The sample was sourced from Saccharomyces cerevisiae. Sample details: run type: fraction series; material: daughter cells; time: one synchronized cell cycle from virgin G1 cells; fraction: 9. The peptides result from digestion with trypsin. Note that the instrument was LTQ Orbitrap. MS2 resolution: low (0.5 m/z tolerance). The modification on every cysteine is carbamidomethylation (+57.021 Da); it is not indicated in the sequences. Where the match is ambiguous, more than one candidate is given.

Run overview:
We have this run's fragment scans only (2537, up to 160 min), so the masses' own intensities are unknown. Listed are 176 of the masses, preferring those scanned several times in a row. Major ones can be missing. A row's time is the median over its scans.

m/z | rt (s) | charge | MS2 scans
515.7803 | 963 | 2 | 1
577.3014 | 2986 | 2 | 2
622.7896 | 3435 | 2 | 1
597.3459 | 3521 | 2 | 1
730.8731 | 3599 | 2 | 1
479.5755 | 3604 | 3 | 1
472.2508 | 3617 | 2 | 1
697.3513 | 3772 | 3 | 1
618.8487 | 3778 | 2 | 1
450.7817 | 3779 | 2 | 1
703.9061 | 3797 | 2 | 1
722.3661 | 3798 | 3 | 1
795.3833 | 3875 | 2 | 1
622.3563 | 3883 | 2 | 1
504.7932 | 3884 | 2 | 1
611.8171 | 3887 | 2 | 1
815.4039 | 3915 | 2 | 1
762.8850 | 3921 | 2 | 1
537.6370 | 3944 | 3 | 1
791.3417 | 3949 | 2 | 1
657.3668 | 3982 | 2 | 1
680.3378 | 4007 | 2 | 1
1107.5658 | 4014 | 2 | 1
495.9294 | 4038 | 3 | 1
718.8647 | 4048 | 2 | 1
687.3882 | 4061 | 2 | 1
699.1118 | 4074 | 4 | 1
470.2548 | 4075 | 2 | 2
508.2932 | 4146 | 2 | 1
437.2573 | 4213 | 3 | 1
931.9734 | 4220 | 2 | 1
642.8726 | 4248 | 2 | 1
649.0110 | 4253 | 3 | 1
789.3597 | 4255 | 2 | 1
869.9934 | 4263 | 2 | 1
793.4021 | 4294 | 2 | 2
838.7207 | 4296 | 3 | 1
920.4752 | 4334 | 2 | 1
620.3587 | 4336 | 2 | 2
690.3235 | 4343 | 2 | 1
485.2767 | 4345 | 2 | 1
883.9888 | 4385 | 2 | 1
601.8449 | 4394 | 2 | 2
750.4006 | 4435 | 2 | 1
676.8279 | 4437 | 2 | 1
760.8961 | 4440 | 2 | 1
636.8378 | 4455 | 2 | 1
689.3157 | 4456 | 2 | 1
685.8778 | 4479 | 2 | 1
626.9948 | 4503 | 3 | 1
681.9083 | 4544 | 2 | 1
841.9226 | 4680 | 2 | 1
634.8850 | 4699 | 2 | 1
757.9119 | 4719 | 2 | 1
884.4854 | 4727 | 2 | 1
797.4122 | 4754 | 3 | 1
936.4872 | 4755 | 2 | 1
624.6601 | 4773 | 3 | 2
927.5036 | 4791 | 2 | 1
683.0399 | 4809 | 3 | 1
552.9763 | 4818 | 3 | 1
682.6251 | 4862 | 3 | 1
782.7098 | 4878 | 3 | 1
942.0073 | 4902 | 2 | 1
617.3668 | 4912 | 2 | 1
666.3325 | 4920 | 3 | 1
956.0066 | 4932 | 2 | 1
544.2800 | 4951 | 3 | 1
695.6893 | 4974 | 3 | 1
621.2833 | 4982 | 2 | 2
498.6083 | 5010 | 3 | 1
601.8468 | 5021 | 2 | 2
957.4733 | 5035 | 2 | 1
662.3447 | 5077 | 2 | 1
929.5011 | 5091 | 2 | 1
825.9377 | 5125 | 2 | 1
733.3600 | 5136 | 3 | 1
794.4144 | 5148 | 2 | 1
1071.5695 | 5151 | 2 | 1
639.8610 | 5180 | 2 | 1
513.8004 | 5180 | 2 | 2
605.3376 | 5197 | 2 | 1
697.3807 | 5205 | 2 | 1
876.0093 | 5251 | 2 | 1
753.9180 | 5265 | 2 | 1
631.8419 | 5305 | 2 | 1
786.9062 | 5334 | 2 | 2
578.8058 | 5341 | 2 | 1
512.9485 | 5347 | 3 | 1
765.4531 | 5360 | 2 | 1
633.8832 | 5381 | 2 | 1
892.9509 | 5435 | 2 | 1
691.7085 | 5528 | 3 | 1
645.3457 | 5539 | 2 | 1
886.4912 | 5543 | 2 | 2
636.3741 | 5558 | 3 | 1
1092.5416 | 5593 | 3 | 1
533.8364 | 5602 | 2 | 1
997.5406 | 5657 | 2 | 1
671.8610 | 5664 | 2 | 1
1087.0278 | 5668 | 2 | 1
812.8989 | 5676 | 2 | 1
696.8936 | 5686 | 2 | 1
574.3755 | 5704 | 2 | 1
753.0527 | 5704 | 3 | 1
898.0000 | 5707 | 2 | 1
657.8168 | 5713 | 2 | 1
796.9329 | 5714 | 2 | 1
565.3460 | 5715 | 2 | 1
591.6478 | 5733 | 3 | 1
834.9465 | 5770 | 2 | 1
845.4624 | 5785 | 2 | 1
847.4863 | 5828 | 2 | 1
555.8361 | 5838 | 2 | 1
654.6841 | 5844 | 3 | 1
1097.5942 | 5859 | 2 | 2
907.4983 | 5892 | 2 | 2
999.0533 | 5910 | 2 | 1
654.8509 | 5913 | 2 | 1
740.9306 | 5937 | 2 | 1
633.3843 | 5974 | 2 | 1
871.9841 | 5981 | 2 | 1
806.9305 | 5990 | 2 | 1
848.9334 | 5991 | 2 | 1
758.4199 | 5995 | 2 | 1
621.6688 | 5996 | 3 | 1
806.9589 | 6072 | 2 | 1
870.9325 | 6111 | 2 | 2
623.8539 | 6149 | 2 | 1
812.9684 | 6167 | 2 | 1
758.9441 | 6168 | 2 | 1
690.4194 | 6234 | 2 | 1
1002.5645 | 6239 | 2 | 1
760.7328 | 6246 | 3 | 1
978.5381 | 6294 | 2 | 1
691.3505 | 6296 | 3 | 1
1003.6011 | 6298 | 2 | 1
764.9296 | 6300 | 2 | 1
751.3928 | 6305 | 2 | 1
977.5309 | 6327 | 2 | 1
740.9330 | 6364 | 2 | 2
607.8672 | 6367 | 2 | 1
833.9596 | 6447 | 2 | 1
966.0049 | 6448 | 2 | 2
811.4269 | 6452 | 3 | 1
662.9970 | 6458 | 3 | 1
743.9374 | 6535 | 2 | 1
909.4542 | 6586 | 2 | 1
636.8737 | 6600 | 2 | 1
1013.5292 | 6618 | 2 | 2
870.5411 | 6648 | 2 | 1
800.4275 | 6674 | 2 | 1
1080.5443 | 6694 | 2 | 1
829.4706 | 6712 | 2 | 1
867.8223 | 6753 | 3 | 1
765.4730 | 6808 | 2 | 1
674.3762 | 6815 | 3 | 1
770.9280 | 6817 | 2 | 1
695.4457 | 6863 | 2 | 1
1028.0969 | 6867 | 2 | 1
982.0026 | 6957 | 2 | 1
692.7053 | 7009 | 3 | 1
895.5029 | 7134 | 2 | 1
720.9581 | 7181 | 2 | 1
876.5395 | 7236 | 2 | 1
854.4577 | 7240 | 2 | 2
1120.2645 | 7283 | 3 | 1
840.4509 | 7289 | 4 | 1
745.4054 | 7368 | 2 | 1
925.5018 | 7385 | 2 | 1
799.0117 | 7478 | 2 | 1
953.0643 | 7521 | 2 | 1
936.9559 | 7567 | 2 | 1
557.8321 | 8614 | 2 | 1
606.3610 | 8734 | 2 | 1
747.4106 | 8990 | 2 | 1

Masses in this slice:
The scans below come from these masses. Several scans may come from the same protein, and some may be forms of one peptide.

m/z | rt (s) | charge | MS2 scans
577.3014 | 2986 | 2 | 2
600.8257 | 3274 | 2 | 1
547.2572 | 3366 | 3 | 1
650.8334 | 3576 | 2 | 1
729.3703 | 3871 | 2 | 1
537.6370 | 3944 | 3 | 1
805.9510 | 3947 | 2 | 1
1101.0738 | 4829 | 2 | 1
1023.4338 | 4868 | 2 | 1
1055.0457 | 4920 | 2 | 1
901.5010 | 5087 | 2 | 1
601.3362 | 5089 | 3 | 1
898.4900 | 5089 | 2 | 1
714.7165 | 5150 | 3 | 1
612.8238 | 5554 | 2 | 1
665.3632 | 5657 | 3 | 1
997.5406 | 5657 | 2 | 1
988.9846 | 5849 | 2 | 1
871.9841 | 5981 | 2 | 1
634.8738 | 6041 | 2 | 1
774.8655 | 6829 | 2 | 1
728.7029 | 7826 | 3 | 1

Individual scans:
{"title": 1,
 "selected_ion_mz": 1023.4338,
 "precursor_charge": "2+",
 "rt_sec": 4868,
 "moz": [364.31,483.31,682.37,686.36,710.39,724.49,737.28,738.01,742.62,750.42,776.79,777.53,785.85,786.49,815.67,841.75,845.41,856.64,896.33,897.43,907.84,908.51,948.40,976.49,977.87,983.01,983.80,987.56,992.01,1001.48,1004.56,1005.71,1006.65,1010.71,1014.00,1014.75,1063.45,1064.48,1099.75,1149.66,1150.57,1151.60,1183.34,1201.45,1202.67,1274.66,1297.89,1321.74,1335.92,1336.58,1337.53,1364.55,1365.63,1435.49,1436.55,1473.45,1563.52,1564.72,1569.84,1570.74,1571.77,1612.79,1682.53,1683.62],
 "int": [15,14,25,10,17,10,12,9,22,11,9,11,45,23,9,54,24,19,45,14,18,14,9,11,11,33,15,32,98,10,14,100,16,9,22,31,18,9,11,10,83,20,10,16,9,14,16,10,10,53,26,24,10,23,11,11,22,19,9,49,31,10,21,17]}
Leading candidate: ACDEPHWSSMYAQLCGK(+6) [almost certain]
Source protein: Eukaryotic initiation factor 4F subunit p150 (TIF4631, P39935) (or a close relative)
Assigned peaks: 483.31 is y4, 682.37 is y6, 710.39 is b6, 737.28 is y12++, 785.85 is y13++, 845.41 is y7, 896.33 is b7, 897.43 is b7 13C, 907.84 is y15++, 976.49 is y8, 1014.75 is parent-H2O++, 1063.45 is y9, 1064.48 is y9 13C, 1150.57 is y10, 1151.60 is y10 13C, 1183.34 is b10-H2O, 1201.45 is b10, 1336.58 is y11, 1337.53 is y11 13C, 1364.55 is b11, 1365.63 is b11 13C, 1435.49 is b12, 1436.55 is b12 13C, 1563.52 is b13, 1570.74 is y13, 1571.77 is y13 13C

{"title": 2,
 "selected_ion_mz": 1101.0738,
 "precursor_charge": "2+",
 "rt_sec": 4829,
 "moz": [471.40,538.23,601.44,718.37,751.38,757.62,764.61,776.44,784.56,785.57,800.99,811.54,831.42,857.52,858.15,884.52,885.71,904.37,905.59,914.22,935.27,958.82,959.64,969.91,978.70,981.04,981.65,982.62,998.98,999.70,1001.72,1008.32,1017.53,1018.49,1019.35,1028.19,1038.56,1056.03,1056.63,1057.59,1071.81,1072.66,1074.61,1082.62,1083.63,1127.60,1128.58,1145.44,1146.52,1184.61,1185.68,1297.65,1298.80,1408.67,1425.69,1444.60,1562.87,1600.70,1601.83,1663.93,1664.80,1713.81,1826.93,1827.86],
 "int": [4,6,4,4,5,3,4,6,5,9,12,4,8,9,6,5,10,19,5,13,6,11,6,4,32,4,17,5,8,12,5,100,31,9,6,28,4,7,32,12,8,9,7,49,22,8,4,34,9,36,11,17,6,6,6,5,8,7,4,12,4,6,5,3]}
Leading candidate: ADVHDTHQIGAPMAGVIIEVK [almost certain]
Source protein: Pyruvate carboxylase 2 (PYC2, P32327)
Assigned peaks: 471.40 is y4-NH3, 538.23 is b5, 601.44 is y5, 757.62 is y7, 776.44 is b7, 800.99 is b16++, 811.54 is y8-NH3, 857.52 is b17++, 904.37 is b8, 914.22 is b18++, 958.82 is y18++, 978.70 is b19++, 998.98 is y19-H2O++, 1008.32 is y19++, 1017.53 is b9, 1018.49 is b9 13C, 1028.19 is b20++, 1038.56 is y10-H2O, 1056.63 is y10, 1057.59 is y10 13C, 1074.61 is b10, 1127.60 is y11, 1145.44 is b11, 1146.52 is b11 13C, 1184.61 is y12, 1185.68 is y12 13C, 1297.65 is y13, 1298.80 is y13 13C, 1408.67 is y14-NH3, 1425.69 is y14, 1444.60 is b14, 1562.87 is y15, 1600.70 is b16, 1601.83 is b16 13C, 1663.93 is y16, 1664.80 is y16 13C, 1713.81 is b17, 1826.93 is b18, 1827.86 is b18 13C

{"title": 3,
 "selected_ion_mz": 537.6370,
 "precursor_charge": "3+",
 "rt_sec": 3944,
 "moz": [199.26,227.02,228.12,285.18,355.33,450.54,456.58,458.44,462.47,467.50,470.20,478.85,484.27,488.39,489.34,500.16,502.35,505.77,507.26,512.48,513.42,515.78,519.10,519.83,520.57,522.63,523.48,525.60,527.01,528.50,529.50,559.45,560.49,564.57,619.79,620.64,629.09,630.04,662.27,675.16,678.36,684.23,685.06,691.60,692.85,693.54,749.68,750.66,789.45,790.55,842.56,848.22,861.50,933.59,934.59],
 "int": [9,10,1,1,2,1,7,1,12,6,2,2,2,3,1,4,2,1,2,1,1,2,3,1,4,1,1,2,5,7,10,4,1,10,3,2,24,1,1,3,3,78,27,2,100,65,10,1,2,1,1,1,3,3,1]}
Leading candidate: IIQEGHPSALAEAIR(+6) [almost certain]
Source protein: Protein SLA2 (SLA2, P33338)
Assigned peaks: 199.26 is a2, 227.02 is b2, 355.33 is b3, 462.47 is y13+++, 484.27 is b4, 500.16 is y14+++, 527.01 is y10-H2O++, 559.45 is b11++, 564.57 is y11++, 629.09 is y12++, 684.23 is y13-H2O++ or y13-NH3++, 692.85 is y13++, 749.68 is y14++ or y7

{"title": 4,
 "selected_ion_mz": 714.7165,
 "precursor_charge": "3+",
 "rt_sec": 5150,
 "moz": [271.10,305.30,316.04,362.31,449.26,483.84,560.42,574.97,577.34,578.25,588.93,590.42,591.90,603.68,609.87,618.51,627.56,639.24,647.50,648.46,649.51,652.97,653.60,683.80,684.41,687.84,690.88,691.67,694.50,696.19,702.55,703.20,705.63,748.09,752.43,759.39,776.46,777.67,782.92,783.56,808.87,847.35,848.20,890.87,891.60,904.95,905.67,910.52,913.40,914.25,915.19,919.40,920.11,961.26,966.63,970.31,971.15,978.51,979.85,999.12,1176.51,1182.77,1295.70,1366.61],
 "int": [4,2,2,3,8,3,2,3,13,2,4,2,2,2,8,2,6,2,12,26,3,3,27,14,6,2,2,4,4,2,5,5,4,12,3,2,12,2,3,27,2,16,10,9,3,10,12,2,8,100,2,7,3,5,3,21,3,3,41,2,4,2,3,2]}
Leading candidate: AIM(ox)DLGASVTFRSKAMGALGK at M+2 [more likely than not]
Source protein: DNA polymerase epsilon catalytic subunit A (POL2, P21951), if the peptide is right
Assigned peaks: 560.42 is b5, 647.50 is y7, 683.80 is b13++ or y13++, 782.92 is b15++, 847.35 is y17++, 904.95 is y18++, 970.31 is y19-NH3++, 978.51 is y19++

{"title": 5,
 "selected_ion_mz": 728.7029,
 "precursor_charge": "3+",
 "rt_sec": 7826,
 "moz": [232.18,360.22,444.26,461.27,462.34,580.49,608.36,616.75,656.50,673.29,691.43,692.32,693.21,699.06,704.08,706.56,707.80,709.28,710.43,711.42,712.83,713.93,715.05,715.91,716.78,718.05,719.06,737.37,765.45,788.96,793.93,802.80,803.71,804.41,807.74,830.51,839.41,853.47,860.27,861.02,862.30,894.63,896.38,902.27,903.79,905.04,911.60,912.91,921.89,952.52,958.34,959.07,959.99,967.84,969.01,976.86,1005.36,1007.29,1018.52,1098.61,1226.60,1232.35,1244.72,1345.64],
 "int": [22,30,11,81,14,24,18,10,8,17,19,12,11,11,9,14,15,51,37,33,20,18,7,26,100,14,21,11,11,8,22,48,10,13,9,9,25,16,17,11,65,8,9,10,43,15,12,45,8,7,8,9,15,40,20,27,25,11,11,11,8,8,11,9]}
Leading candidate: SCQMTTPVIDVIQMLTQGR(+6) [almost certain]
Source protein: 5'-AMP-activated protein kinase subunit gamma (SNF4, P12904)
Assigned peaks: 580.49 is y5, 608.36 is b5, 616.75 is b11++, 673.29 is b12++, 709.28 is b6, 737.37 is b13++, 788.96 is y14++, 793.93 is b14-H2O++, 802.80 is b14++, 839.41 is y7, 905.04 is y16++, 952.52 is y8, 1018.52 is b9, 1345.64 is b12

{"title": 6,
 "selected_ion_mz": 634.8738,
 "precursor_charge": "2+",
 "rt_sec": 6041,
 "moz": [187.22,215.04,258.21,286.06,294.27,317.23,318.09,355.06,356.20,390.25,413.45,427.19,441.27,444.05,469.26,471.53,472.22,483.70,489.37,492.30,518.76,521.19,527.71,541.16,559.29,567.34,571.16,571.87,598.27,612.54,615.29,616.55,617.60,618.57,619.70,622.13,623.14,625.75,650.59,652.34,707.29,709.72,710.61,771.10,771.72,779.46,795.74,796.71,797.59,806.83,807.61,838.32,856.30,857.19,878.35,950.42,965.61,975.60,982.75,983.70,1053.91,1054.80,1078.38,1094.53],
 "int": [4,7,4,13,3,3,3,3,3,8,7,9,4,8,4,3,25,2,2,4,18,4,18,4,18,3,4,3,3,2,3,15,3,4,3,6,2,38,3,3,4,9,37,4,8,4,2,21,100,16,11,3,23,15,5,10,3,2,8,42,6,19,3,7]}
Leading candidate: no confident match

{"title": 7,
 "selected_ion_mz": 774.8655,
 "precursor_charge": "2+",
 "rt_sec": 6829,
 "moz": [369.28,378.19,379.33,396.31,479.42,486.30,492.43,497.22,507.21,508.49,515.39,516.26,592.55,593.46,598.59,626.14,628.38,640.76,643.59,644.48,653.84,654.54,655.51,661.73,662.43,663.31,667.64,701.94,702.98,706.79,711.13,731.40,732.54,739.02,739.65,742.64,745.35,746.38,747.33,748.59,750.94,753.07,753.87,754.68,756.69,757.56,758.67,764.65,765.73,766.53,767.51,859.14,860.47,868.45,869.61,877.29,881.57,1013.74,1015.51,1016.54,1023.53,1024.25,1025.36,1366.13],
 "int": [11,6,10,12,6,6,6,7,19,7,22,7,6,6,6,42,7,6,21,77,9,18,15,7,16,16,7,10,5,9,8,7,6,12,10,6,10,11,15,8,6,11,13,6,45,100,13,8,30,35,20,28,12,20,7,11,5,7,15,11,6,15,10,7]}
Leading candidate: EPCFFTLFQTMK [almost certain]
Source protein: rDNA transcriptional regulator POL5 (POL5, P39985)
Assigned peaks: 379.33 is y3, 507.21 is y4, 508.49 is y8++, 661.73 is y10++, 765.73 is parent-H2O++, 868.45 is y7, 869.61 is y7 13C, 877.29 is b7-H2O, 1015.51 is y8, 1016.54 is y8 13C

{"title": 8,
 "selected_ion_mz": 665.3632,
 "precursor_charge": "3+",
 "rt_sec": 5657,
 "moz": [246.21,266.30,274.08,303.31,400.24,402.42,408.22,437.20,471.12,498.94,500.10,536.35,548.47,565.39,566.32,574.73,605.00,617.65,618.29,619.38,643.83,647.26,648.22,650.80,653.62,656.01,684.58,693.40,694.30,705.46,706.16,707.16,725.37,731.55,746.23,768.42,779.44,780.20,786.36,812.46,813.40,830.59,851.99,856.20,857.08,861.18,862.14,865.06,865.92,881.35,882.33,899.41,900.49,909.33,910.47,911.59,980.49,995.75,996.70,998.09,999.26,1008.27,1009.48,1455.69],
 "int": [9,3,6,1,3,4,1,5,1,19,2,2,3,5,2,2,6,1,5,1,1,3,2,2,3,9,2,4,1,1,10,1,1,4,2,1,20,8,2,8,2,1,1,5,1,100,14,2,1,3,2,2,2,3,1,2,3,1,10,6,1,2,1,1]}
Leading candidate: CIYFSDIVPSK(+6)PLSDLK(+6) [almost certain]
Source protein: Alpha-1,2-mannosyltransferase MNN5 (MNN5, P46982)
Assigned peaks: 246.21 is a2, 266.30 is y2, 274.08 is b2, 437.20 is b3, 498.94 is y9++, 605.00 is y11++, 653.62 is y12-H2O++, 706.16 is y13++, 779.44 is y14++, 812.46 is y7, 813.40 is y7 13C, 861.18 is y15++, 865.06 is b15++, 881.35 is b7-H2O, 882.33 is b7-H2O 13C, 980.49 is b8-H2O, 996.70 is y9

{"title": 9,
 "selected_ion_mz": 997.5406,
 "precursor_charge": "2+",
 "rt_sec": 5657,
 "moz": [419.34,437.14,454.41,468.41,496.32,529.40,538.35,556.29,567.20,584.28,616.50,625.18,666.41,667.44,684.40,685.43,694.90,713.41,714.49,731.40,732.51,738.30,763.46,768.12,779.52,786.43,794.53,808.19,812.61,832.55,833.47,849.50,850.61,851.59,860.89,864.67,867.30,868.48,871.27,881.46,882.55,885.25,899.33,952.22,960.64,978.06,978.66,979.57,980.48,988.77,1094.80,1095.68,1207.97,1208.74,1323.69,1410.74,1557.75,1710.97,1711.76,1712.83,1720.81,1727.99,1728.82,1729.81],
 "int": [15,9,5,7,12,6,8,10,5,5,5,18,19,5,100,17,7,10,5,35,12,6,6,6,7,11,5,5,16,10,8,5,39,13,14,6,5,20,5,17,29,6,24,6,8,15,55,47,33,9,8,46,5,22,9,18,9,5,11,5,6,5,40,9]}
Same neutral mass as scan 8, in a different charge state and at about the same time. Shared peaks include that scan's b3, y7, y14++ and y15++.
Leading candidate: CIYFSDIVPSK(+6)PLSDLK(+6) [almost certain]
Source protein: Alpha-1,2-mannosyltransferase MNN5 (MNN5, P46982)
Assigned peaks: 437.14 is b3, 468.41 is y4, 556.29 is a4, 567.20 is b4-NH3, 584.28 is b4, 779.52 is y14++, 786.43 is b6, 794.53 is y7-H2O, 812.61 is y7, 860.89 is y15++, 871.27 is a7, 881.46 is b7-H2O or y8-H2O, 882.55 is y8-NH3, 899.33 is b7, 988.77 is parent-H2O++, 1095.68 is y10, 1208.74 is y11, 1323.69 is y12, 1410.74 is y13, 1557.75 is y14, 1710.97 is b15-H2O, 1711.76 is b15-NH3, 1712.83 is b15-NH3 13C, 1720.81 is y15, 1728.82 is b15, 1729.81 is b15 13C

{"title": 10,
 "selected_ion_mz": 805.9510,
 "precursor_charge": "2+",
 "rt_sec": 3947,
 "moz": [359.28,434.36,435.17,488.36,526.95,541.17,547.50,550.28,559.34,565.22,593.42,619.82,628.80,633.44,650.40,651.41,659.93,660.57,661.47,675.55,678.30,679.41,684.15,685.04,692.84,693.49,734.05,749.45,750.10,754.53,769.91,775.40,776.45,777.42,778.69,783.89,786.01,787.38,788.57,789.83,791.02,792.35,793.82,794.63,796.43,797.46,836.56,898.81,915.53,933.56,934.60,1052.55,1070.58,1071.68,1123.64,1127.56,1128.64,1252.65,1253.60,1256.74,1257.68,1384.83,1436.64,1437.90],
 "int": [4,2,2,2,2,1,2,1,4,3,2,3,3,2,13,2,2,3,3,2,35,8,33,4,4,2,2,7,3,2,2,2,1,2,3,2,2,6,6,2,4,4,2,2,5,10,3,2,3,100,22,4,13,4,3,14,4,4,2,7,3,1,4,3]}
Leading candidate: IIQEGHPSALAEAIR(+6) [almost certain]
Source protein: Protein SLA2 (SLA2, P33338)
Assigned peaks: 565.22 is y5, 619.82 is y12-H2O++, 628.80 is y12++, 650.40 is a6, 678.30 is b6, 679.41 is b6 13C, 684.15 is y13-H2O++, 692.84 is y13++, 749.45 is y7, 775.40 is b7, 836.56 is y8, 933.56 is y9, 934.60 is y9 13C, 1052.55 is y10-H2O, 1070.58 is y10, 1071.68 is y10 13C, 1127.56 is y11, 1128.64 is y11 13C, 1256.74 is y12, 1257.68 is y12 13C

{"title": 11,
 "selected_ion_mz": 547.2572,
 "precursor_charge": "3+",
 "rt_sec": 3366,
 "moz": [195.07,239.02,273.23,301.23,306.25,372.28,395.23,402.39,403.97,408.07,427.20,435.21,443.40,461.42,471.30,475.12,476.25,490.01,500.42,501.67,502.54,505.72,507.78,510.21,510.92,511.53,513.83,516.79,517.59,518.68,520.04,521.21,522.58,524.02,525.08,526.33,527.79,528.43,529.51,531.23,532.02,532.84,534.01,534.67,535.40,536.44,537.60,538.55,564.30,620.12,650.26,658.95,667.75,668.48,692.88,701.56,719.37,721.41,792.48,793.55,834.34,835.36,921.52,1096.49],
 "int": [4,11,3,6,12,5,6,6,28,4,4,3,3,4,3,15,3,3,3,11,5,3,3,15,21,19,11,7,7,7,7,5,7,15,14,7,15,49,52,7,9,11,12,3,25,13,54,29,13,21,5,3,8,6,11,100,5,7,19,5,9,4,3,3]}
Leading candidate: THYFAVDNKEEMR [almost certain]
Source protein: BEM1-interacting protein 2 (BOI2, P39969)
Assigned peaks: 239.02 is b2, 306.25 is y2, 403.97 is y6++, 435.21 is y3, 461.42 is y7++, 475.12 is b8++, 510.92 is y8++, 513.83 is y12+++, 531.23 is b4-H2O, 537.60 is y9-H2O++ or y9-NH3++, 564.30 is y4, 620.12 is y10++ or b5, 667.75 is b11++, 701.56 is y11++, 719.37 is b6, 834.34 is b7, 835.36 is b7 13C, 921.52 is y7

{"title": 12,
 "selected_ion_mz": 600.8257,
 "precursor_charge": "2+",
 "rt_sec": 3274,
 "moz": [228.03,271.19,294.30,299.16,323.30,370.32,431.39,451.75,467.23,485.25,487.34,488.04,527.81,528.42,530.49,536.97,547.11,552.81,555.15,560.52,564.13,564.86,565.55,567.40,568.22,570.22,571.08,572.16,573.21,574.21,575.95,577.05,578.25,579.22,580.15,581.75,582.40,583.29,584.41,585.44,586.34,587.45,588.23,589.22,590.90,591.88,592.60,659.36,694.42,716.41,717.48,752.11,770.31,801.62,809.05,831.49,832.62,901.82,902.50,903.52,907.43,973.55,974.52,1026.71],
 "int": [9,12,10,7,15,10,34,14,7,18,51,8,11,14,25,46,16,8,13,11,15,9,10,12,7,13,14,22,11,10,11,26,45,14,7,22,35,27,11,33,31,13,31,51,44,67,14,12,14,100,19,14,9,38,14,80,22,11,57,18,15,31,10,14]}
Leading candidate: GAVAADGEVHLR(+6) [almost certain]
Source protein: Choline transporter (HNM1, P19807)
Assigned peaks: 228.03 is b3, 271.19 is a4, 294.30 is y2, 299.16 is b4, 370.32 is b5, 431.39 is y3, 451.75 is y8++, 467.23 is b6-H2O, 485.25 is b6, 487.34 is y9++, 530.49 is y4, 536.97 is y10++, 591.88 is parent-H2O++, 659.36 is y5, 716.41 is y6, 717.48 is y6 13C, 770.31 is b9, 831.49 is y7, 832.62 is y7 13C, 902.50 is y8, 903.52 is y8 13C, 907.43 is b10, 973.55 is y9, 974.52 is y9 13C

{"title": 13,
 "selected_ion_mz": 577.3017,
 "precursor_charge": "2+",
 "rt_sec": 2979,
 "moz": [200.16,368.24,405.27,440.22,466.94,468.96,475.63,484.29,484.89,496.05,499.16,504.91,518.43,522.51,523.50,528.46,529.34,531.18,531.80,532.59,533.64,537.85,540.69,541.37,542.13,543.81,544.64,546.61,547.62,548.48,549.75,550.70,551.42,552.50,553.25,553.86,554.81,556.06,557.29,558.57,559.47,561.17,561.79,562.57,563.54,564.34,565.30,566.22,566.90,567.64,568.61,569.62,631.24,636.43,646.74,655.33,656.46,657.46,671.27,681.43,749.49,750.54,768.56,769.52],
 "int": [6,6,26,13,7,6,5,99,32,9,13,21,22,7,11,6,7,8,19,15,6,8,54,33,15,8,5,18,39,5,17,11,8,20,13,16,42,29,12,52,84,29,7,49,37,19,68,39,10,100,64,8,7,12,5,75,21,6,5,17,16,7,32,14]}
Leading candidate: ADAQIHITER [almost certain]
Source protein: Protein SPA2 (SPA2, P23201)
Assigned peaks: 368.24 is b4-H2O, 405.27 is y3, 484.29 is y8++, 499.16 is b5, 518.43 is y4, 636.43 is b6, 655.33 is y5, 656.46 is y5 13C, 749.49 is b7, 768.56 is y6, 769.52 is y6 13C

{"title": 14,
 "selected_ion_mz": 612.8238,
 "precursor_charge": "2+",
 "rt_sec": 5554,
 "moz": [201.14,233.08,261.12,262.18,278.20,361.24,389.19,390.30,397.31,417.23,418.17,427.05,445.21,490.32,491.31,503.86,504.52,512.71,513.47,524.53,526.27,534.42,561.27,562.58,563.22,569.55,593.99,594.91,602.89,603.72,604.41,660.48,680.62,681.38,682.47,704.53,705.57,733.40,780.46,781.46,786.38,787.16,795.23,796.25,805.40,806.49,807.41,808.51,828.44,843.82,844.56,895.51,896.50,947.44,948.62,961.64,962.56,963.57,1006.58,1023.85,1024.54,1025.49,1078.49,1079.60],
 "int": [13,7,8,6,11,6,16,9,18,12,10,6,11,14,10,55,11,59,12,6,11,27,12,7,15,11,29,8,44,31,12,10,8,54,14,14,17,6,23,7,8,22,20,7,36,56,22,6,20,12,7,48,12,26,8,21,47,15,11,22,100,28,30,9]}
Leading candidate: SIEDVFHLMK(+6) [almost certain]
Source protein: Eukaryotic translation initiation factor 3 subunit A (RPG1, P38249)
Assigned peaks: 201.14 is b2, 397.31 is y3, 417.23 is a4, 445.21 is b4, 512.71 is y8++, 526.27 is b5-H2O, 534.42 is y4, 569.55 is y9++, 681.38 is y5, 682.47 is y5 13C, 780.46 is y6, 781.46 is y6 13C, 828.44 is b7, 895.51 is y7, 896.50 is y7 13C, 1006.58 is y8-H2O, 1024.54 is y8, 1025.49 is y8 13C

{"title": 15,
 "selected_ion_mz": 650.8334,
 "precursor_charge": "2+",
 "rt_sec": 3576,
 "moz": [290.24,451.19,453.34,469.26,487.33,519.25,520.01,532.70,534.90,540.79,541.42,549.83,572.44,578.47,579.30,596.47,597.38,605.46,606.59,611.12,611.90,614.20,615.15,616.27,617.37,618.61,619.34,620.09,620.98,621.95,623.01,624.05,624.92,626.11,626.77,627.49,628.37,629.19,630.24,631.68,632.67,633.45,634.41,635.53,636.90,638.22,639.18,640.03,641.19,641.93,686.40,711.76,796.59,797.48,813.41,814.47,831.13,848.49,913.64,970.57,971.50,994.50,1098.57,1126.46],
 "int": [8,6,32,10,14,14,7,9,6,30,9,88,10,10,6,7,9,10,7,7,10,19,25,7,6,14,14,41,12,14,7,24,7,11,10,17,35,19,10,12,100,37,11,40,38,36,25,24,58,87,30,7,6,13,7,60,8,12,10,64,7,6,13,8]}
Leading candidate: TTQGVQNLYDR(+6) [almost certain]
Source protein: Methylenetetrahydrofolate reductase 2 (MET13, P53128)
Assigned peaks: 469.26 is b5-H2O, 487.33 is b5, 549.83 is y9++, 572.44 is y4, 597.38 is b6-H2O, 615.15 is b6, 616.27 is b6 13C, 641.93 is parent-H2O++, 686.40 is y5, 796.59 is y6-H2O, 797.48 is y6-NH3, 814.47 is y6, 913.64 is y7, 970.57 is y8, 971.50 is y8 13C, 1098.57 is y9

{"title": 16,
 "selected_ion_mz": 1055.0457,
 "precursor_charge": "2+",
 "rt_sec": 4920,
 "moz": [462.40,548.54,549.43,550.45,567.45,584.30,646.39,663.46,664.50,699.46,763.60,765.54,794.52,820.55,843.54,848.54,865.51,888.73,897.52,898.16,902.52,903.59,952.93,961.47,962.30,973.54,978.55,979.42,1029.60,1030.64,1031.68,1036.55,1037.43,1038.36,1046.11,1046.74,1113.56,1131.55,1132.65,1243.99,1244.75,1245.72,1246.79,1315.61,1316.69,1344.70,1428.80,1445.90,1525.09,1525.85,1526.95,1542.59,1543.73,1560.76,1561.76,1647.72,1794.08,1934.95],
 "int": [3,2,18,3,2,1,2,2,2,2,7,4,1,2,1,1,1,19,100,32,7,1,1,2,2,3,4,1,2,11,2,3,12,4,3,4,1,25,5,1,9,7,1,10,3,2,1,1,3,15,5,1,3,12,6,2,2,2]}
Leading candidate: WEPGNPIAITGAHTDSPALR(+6) [almost certain]
Source protein: Aspartyl aminopeptidase 4 (APE4, P38821)
Assigned peaks: 462.40 is y4, 549.43 is y5, 550.45 is y5 13C, 584.30 is b5, 646.39 is y6-H2O, 663.46 is b6-H2O, 664.50 is y6, 763.60 is y15++, 765.54 is y7, 820.55 is y16++, 865.51 is b8, 888.73 is y18-H2O++, 897.52 is y18++, 902.52 is y8, 903.59 is y8 13C, 961.47 is b9-NH3, 962.30 is b9-NH3 13C, 973.54 is y9, 978.55 is b9, 979.42 is b9 13C, 1030.64 is y10, 1031.68 is y10 13C, 1046.11 is parent-H2O++, 1131.55 is y11, 1132.65 is y11 13C, 1244.75 is y12, 1245.72 is y12 13C, 1315.61 is y13, 1344.70 is b13, 1525.85 is y15, 1526.95 is y15 13C, 1543.73 is b15-NH3, 1560.76 is b15, 1561.76 is b15 13C

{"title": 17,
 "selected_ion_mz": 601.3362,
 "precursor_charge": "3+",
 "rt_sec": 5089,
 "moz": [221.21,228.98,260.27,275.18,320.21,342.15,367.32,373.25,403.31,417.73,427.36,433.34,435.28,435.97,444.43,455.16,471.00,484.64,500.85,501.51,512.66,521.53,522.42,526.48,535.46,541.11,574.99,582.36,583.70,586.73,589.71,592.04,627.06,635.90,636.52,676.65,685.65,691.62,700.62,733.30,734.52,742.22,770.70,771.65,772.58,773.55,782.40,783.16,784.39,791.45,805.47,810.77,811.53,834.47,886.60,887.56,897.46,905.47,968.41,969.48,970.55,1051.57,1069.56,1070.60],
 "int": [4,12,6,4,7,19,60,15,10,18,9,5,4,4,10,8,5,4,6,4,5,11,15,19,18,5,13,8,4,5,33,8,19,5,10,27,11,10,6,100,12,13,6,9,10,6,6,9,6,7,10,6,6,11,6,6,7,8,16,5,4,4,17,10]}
Leading candidate: YGVIVHDIATPNLIDR(+6) [almost certain]
Source protein: Mannose-1-phosphate guanyltransferase (PSA1, P41940)
Assigned peaks: 221.21 is b2, 320.21 is b3, 367.32 is y6++, 417.73 is y7++, 433.34 is b4, 444.43 is y8-H2O++, 522.42 is y4, 526.48 is b10-H2O++, 535.46 is b10++, 574.99 is b11-H2O++, 583.70 is b11++, 627.06 is y11-H2O++, 635.90 is y11++, 685.65 is y12++, 733.30 is y6, 742.22 is y13++, 791.45 is y14++, 834.47 is y7, 897.46 is b8, 905.47 is y8, 968.41 is b9, 969.48 is b9 13C, 1051.57 is b10-H2O, 1069.56 is b10, 1070.60 is b10 13C

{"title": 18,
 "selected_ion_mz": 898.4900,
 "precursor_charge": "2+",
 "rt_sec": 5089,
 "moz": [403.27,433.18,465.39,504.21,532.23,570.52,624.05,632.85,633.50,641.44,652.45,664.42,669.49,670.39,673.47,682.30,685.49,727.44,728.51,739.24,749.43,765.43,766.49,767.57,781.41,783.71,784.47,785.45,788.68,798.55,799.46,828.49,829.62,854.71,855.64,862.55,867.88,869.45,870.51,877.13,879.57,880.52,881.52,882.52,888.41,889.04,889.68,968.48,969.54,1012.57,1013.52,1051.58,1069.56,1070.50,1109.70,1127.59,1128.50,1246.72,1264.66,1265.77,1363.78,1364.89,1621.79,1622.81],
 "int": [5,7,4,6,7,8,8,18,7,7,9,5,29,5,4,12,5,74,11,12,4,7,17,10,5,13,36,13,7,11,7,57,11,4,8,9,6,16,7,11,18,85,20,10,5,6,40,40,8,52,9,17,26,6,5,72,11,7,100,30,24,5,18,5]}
Relative to scan 17, this peptide measures about 6.02 Da lighter. Shared peaks include scan 17's b4, b9 and b10. Shifted by that mass, divided by the ion's charge: scan 17's y6 to 727.44, y7 to 828.49, y11++ to 632.85, y12++ to 682.30, y13++ to 739.24.
Leading candidate: YGVIVHDIATPNLIDR [almost certain]
Source protein: Mannose-1-phosphate guanyltransferase (PSA1, P41940)
Assigned peaks: 403.27 is y3, 433.18 is b4, 504.21 is a5, 532.23 is b5, 624.05 is y11-H2O++, 632.85 is y11++, 641.44 is a6, 669.49 is b6, 670.39 is b6 13C, 673.47 is y12-H2O++, 682.30 is y12++, 727.44 is y6, 728.51 is y6 13C, 739.24 is y13++, 766.49 is b7-H2O, 767.57 is b7-H2O 13C, 784.47 is b7, 785.45 is b7 13C, 788.68 is y14++, 828.49 is y7, 829.62 is y7 13C, 869.45 is a8, 879.57 is b8-H2O, 889.68 is parent-H2O++, 968.48 is b9, 969.54 is b9 13C, 1012.57 is y9, 1013.52 is y9 13C, 1051.58 is b10-H2O, 1069.56 is b10, 1070.50 is b10 13C, 1109.70 is y10-H2O, 1127.59 is y10, 1128.50 is y10 13C, 1246.72 is y11-H2O, 1264.66 is y11, 1265.77 is y11 13C, 1363.78 is y12, 1364.89 is y12 13C, 1621.79 is b15, 1622.81 is b15 13C

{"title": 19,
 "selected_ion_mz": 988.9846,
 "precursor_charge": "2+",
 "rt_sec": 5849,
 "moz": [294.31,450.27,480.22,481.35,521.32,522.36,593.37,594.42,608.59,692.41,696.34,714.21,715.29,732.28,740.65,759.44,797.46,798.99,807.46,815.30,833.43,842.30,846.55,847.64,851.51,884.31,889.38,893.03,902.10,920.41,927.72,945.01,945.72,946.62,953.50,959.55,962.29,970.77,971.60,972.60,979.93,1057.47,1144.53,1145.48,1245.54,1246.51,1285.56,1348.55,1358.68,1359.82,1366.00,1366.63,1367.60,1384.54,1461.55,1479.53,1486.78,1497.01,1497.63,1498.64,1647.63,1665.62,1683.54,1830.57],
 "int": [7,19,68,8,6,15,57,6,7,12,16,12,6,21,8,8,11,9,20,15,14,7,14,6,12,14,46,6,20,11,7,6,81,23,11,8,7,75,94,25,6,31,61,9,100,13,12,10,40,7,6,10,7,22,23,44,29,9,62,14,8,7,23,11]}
Leading candidate: SSTSQQITSSYDVIWFK [almost certain]
Source protein: Ubiquitin carboxyl-terminal hydrolase YUH1 (YUH1, P35127)
Assigned peaks: 294.31 is y2, 480.22 is y3, 481.35 is y3 13C, 593.37 is y4, 594.42 is y4 13C, 692.41 is y5, 714.21 is b7-H2O, 732.28 is b7, 798.99 is y13-H2O++, 807.46 is y6, 815.30 is b8-H2O, 833.43 is b8, 851.51 is y14++, 893.03 is y15-H2O++, 902.10 is y15++, 920.41 is b9, 945.72 is y16++, 953.50 is y7-NH3, 979.93 is parent-H2O++, 1057.47 is y8, 1144.53 is y9, 1145.48 is y9 13C, 1245.54 is y10, 1246.51 is y10 13C, 1285.56 is b12, 1358.68 is y11, 1359.82 is y11 13C, 1366.63 is b13-H2O, 1384.54 is b13, 1486.78 is y12, 1497.63 is b14, 1498.64 is b14 13C, 1665.62 is b15-H2O

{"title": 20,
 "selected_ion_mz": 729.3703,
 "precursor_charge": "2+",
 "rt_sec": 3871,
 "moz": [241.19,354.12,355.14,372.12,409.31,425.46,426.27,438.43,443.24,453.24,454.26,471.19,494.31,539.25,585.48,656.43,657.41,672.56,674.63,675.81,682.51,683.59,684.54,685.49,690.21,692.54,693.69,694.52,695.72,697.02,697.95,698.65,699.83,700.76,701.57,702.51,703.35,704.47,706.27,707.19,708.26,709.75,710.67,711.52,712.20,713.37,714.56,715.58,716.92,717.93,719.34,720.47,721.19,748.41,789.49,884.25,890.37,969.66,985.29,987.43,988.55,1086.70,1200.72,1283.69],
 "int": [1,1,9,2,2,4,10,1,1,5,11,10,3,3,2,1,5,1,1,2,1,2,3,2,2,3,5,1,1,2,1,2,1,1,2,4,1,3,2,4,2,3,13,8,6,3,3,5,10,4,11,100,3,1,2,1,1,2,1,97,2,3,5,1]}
Leading candidate: QENVPTSYTSGLR(+6) [almost certain]
Source protein: Broad-specificity phosphatase YOR283W (YOR283W, Q12040)
Assigned peaks: 355.14 is b3-NH3, 453.24 is b4-H2O, 454.26 is b4-NH3, 471.19 is b4, 494.31 is y9++, 539.25 is y5, 684.54 is y6-H2O, 702.51 is y6, 703.35 is y6 13C, 720.47 is parent-H2O++, 789.49 is y7, 969.66 is y9-H2O, 987.43 is y9, 988.55 is y9 13C, 1086.70 is y10, 1200.72 is y11

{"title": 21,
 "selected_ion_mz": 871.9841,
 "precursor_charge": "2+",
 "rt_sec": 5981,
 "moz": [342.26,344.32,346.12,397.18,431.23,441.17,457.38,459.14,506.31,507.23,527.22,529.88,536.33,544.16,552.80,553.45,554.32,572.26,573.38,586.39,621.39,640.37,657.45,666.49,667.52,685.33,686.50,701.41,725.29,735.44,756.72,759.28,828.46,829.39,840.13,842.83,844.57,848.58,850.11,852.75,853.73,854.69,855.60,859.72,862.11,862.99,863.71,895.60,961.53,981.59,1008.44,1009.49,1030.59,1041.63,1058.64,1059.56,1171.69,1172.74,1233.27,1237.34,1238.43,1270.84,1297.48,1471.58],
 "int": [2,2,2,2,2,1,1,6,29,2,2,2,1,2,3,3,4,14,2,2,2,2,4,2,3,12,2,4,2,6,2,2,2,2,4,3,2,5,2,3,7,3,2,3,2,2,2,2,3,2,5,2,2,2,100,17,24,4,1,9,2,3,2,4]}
Leading candidate: ILDMVIPLINDPHPR [almost certain]
Source protein: Importin subunit beta-3 (PSE1, P32337)
Assigned peaks: 506.31 is y4, 507.23 is y4 13C, 529.88 is y9++, 554.32 is b5-H2O, 572.26 is b5, 573.38 is b5 13C, 586.39 is y10++, 657.45 is a6, 667.52 is b6-H2O, 685.33 is b6, 686.50 is b6 13C, 701.41 is y12++, 735.44 is y6, 848.58 is y7, 895.60 is b8, 961.53 is y8, 1008.44 is b9, 1009.49 is b9 13C, 1058.64 is y9, 1059.56 is y9 13C, 1171.69 is y10, 1172.74 is y10 13C, 1270.84 is y11

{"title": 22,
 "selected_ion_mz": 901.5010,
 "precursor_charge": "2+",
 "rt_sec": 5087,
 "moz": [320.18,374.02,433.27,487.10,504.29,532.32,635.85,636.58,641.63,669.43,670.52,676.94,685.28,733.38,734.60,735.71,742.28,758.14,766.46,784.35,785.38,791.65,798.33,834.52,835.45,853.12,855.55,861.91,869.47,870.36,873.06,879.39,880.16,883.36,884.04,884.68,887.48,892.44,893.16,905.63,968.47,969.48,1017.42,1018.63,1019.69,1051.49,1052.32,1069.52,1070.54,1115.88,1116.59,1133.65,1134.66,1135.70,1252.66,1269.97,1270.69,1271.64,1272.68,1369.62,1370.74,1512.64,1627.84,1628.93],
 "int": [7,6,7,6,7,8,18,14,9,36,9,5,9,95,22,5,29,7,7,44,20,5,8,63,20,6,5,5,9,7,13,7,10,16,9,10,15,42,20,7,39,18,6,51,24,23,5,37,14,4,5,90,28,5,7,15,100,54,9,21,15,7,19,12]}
The same neutral mass as scan 17, at another charge and at about the same time. Recurring here: scan 17's b9, b10, y6, y7, y8, y11++, y12++ and y14++.
Leading candidate: YGVIVHDIATPNLIDR(+6) [almost certain]
Source protein: Mannose-1-phosphate guanyltransferase (PSA1, P41940)
Assigned peaks: 320.18 is b3, 433.27 is b4, 532.32 is b5, 635.85 is y11++, 669.43 is b6, 670.52 is b6 13C, 685.28 is y12++, 733.38 is y6, 766.46 is b7-H2O, 784.35 is b7, 785.38 is b7 13C, 791.65 is y14++, 834.52 is y7, 835.45 is y7 13C, 869.47 is a8, 879.39 is b8-H2O, 887.48 is y8-H2O, 892.44 is parent-H2O++, 905.63 is y8, 968.47 is b9, 969.48 is b9 13C, 1018.63 is y9, 1019.69 is y9 13C, 1051.49 is b10-H2O, 1052.32 is b10-H2O 13C, 1069.52 is b10, 1070.54 is b10 13C, 1116.59 is y10-NH3, 1133.65 is y10, 1134.66 is y10 13C, 1270.69 is y11, 1271.64 is y11 13C, 1369.62 is y12, 1370.74 is y12 13C

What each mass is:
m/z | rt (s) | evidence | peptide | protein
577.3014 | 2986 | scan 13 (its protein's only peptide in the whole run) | ADAQIHITER | SPA2 (rests on one peptide)
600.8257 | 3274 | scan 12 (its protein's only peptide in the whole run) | GAVAADGEVHLR(+6) | HNM1 (rests on one peptide)
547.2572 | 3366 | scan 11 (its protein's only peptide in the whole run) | THYFAVDNKEEMR | BOI2 (rests on one peptide)
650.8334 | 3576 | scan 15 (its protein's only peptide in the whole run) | TTQGVQNLYDR(+6) | MET13 (rests on one peptide)
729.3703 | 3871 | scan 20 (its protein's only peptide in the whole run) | QENVPTSYTSGLR(+6) | YOR283W (rests on one peptide)
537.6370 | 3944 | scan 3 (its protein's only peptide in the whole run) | IIQEGHPSALAEAIR(+6) | SLA2 (rests on one peptide)
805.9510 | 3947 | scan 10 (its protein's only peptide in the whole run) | IIQEGHPSALAEAIR(+6) | SLA2 (rests on one peptide)
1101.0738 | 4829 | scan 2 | ADVHDTHQIGAPMAGVIIEVK | PYC2
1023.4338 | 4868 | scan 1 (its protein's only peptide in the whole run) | ACDEPHWSSMYAQLCGK(+6) | TIF4631 (or a close relative) (rests on one peptide)
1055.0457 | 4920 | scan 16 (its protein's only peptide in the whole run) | WEPGNPIAITGAHTDSPALR(+6) | APE4 (rests on one peptide)
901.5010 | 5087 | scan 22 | YGVIVHDIATPNLIDR(+6) | PSA1
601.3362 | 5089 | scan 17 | YGVIVHDIATPNLIDR(+6) | PSA1
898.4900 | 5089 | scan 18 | YGVIVHDIATPNLIDR | PSA1
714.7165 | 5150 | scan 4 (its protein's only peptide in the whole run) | AIM(ox)DLGASVTFRSKAMGALGK at M+2 (uncertain) | POL2, if the peptide is right (rests on one peptide)
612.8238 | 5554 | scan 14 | SIEDVFHLMK(+6) | RPG1
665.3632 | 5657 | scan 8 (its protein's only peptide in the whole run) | CIYFSDIVPSK(+6)PLSDLK(+6) | MNN5 (rests on one peptide)
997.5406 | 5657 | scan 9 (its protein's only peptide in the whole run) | CIYFSDIVPSK(+6)PLSDLK(+6) | MNN5 (rests on one peptide)
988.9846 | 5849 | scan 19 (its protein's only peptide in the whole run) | SSTSQQITSSYDVIWFK | YUH1 (rests on one peptide)
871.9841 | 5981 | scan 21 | ILDMVIPLINDPHPR | PSE1
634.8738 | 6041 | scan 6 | unassigned | -
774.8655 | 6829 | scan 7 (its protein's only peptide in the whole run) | EPCFFTLFQTMK | POL5 (rests on one peptide)
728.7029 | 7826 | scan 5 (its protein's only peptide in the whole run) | SCQMTTPVIDVIQMLTQGR(+6) | SNF4 (rests on one peptide)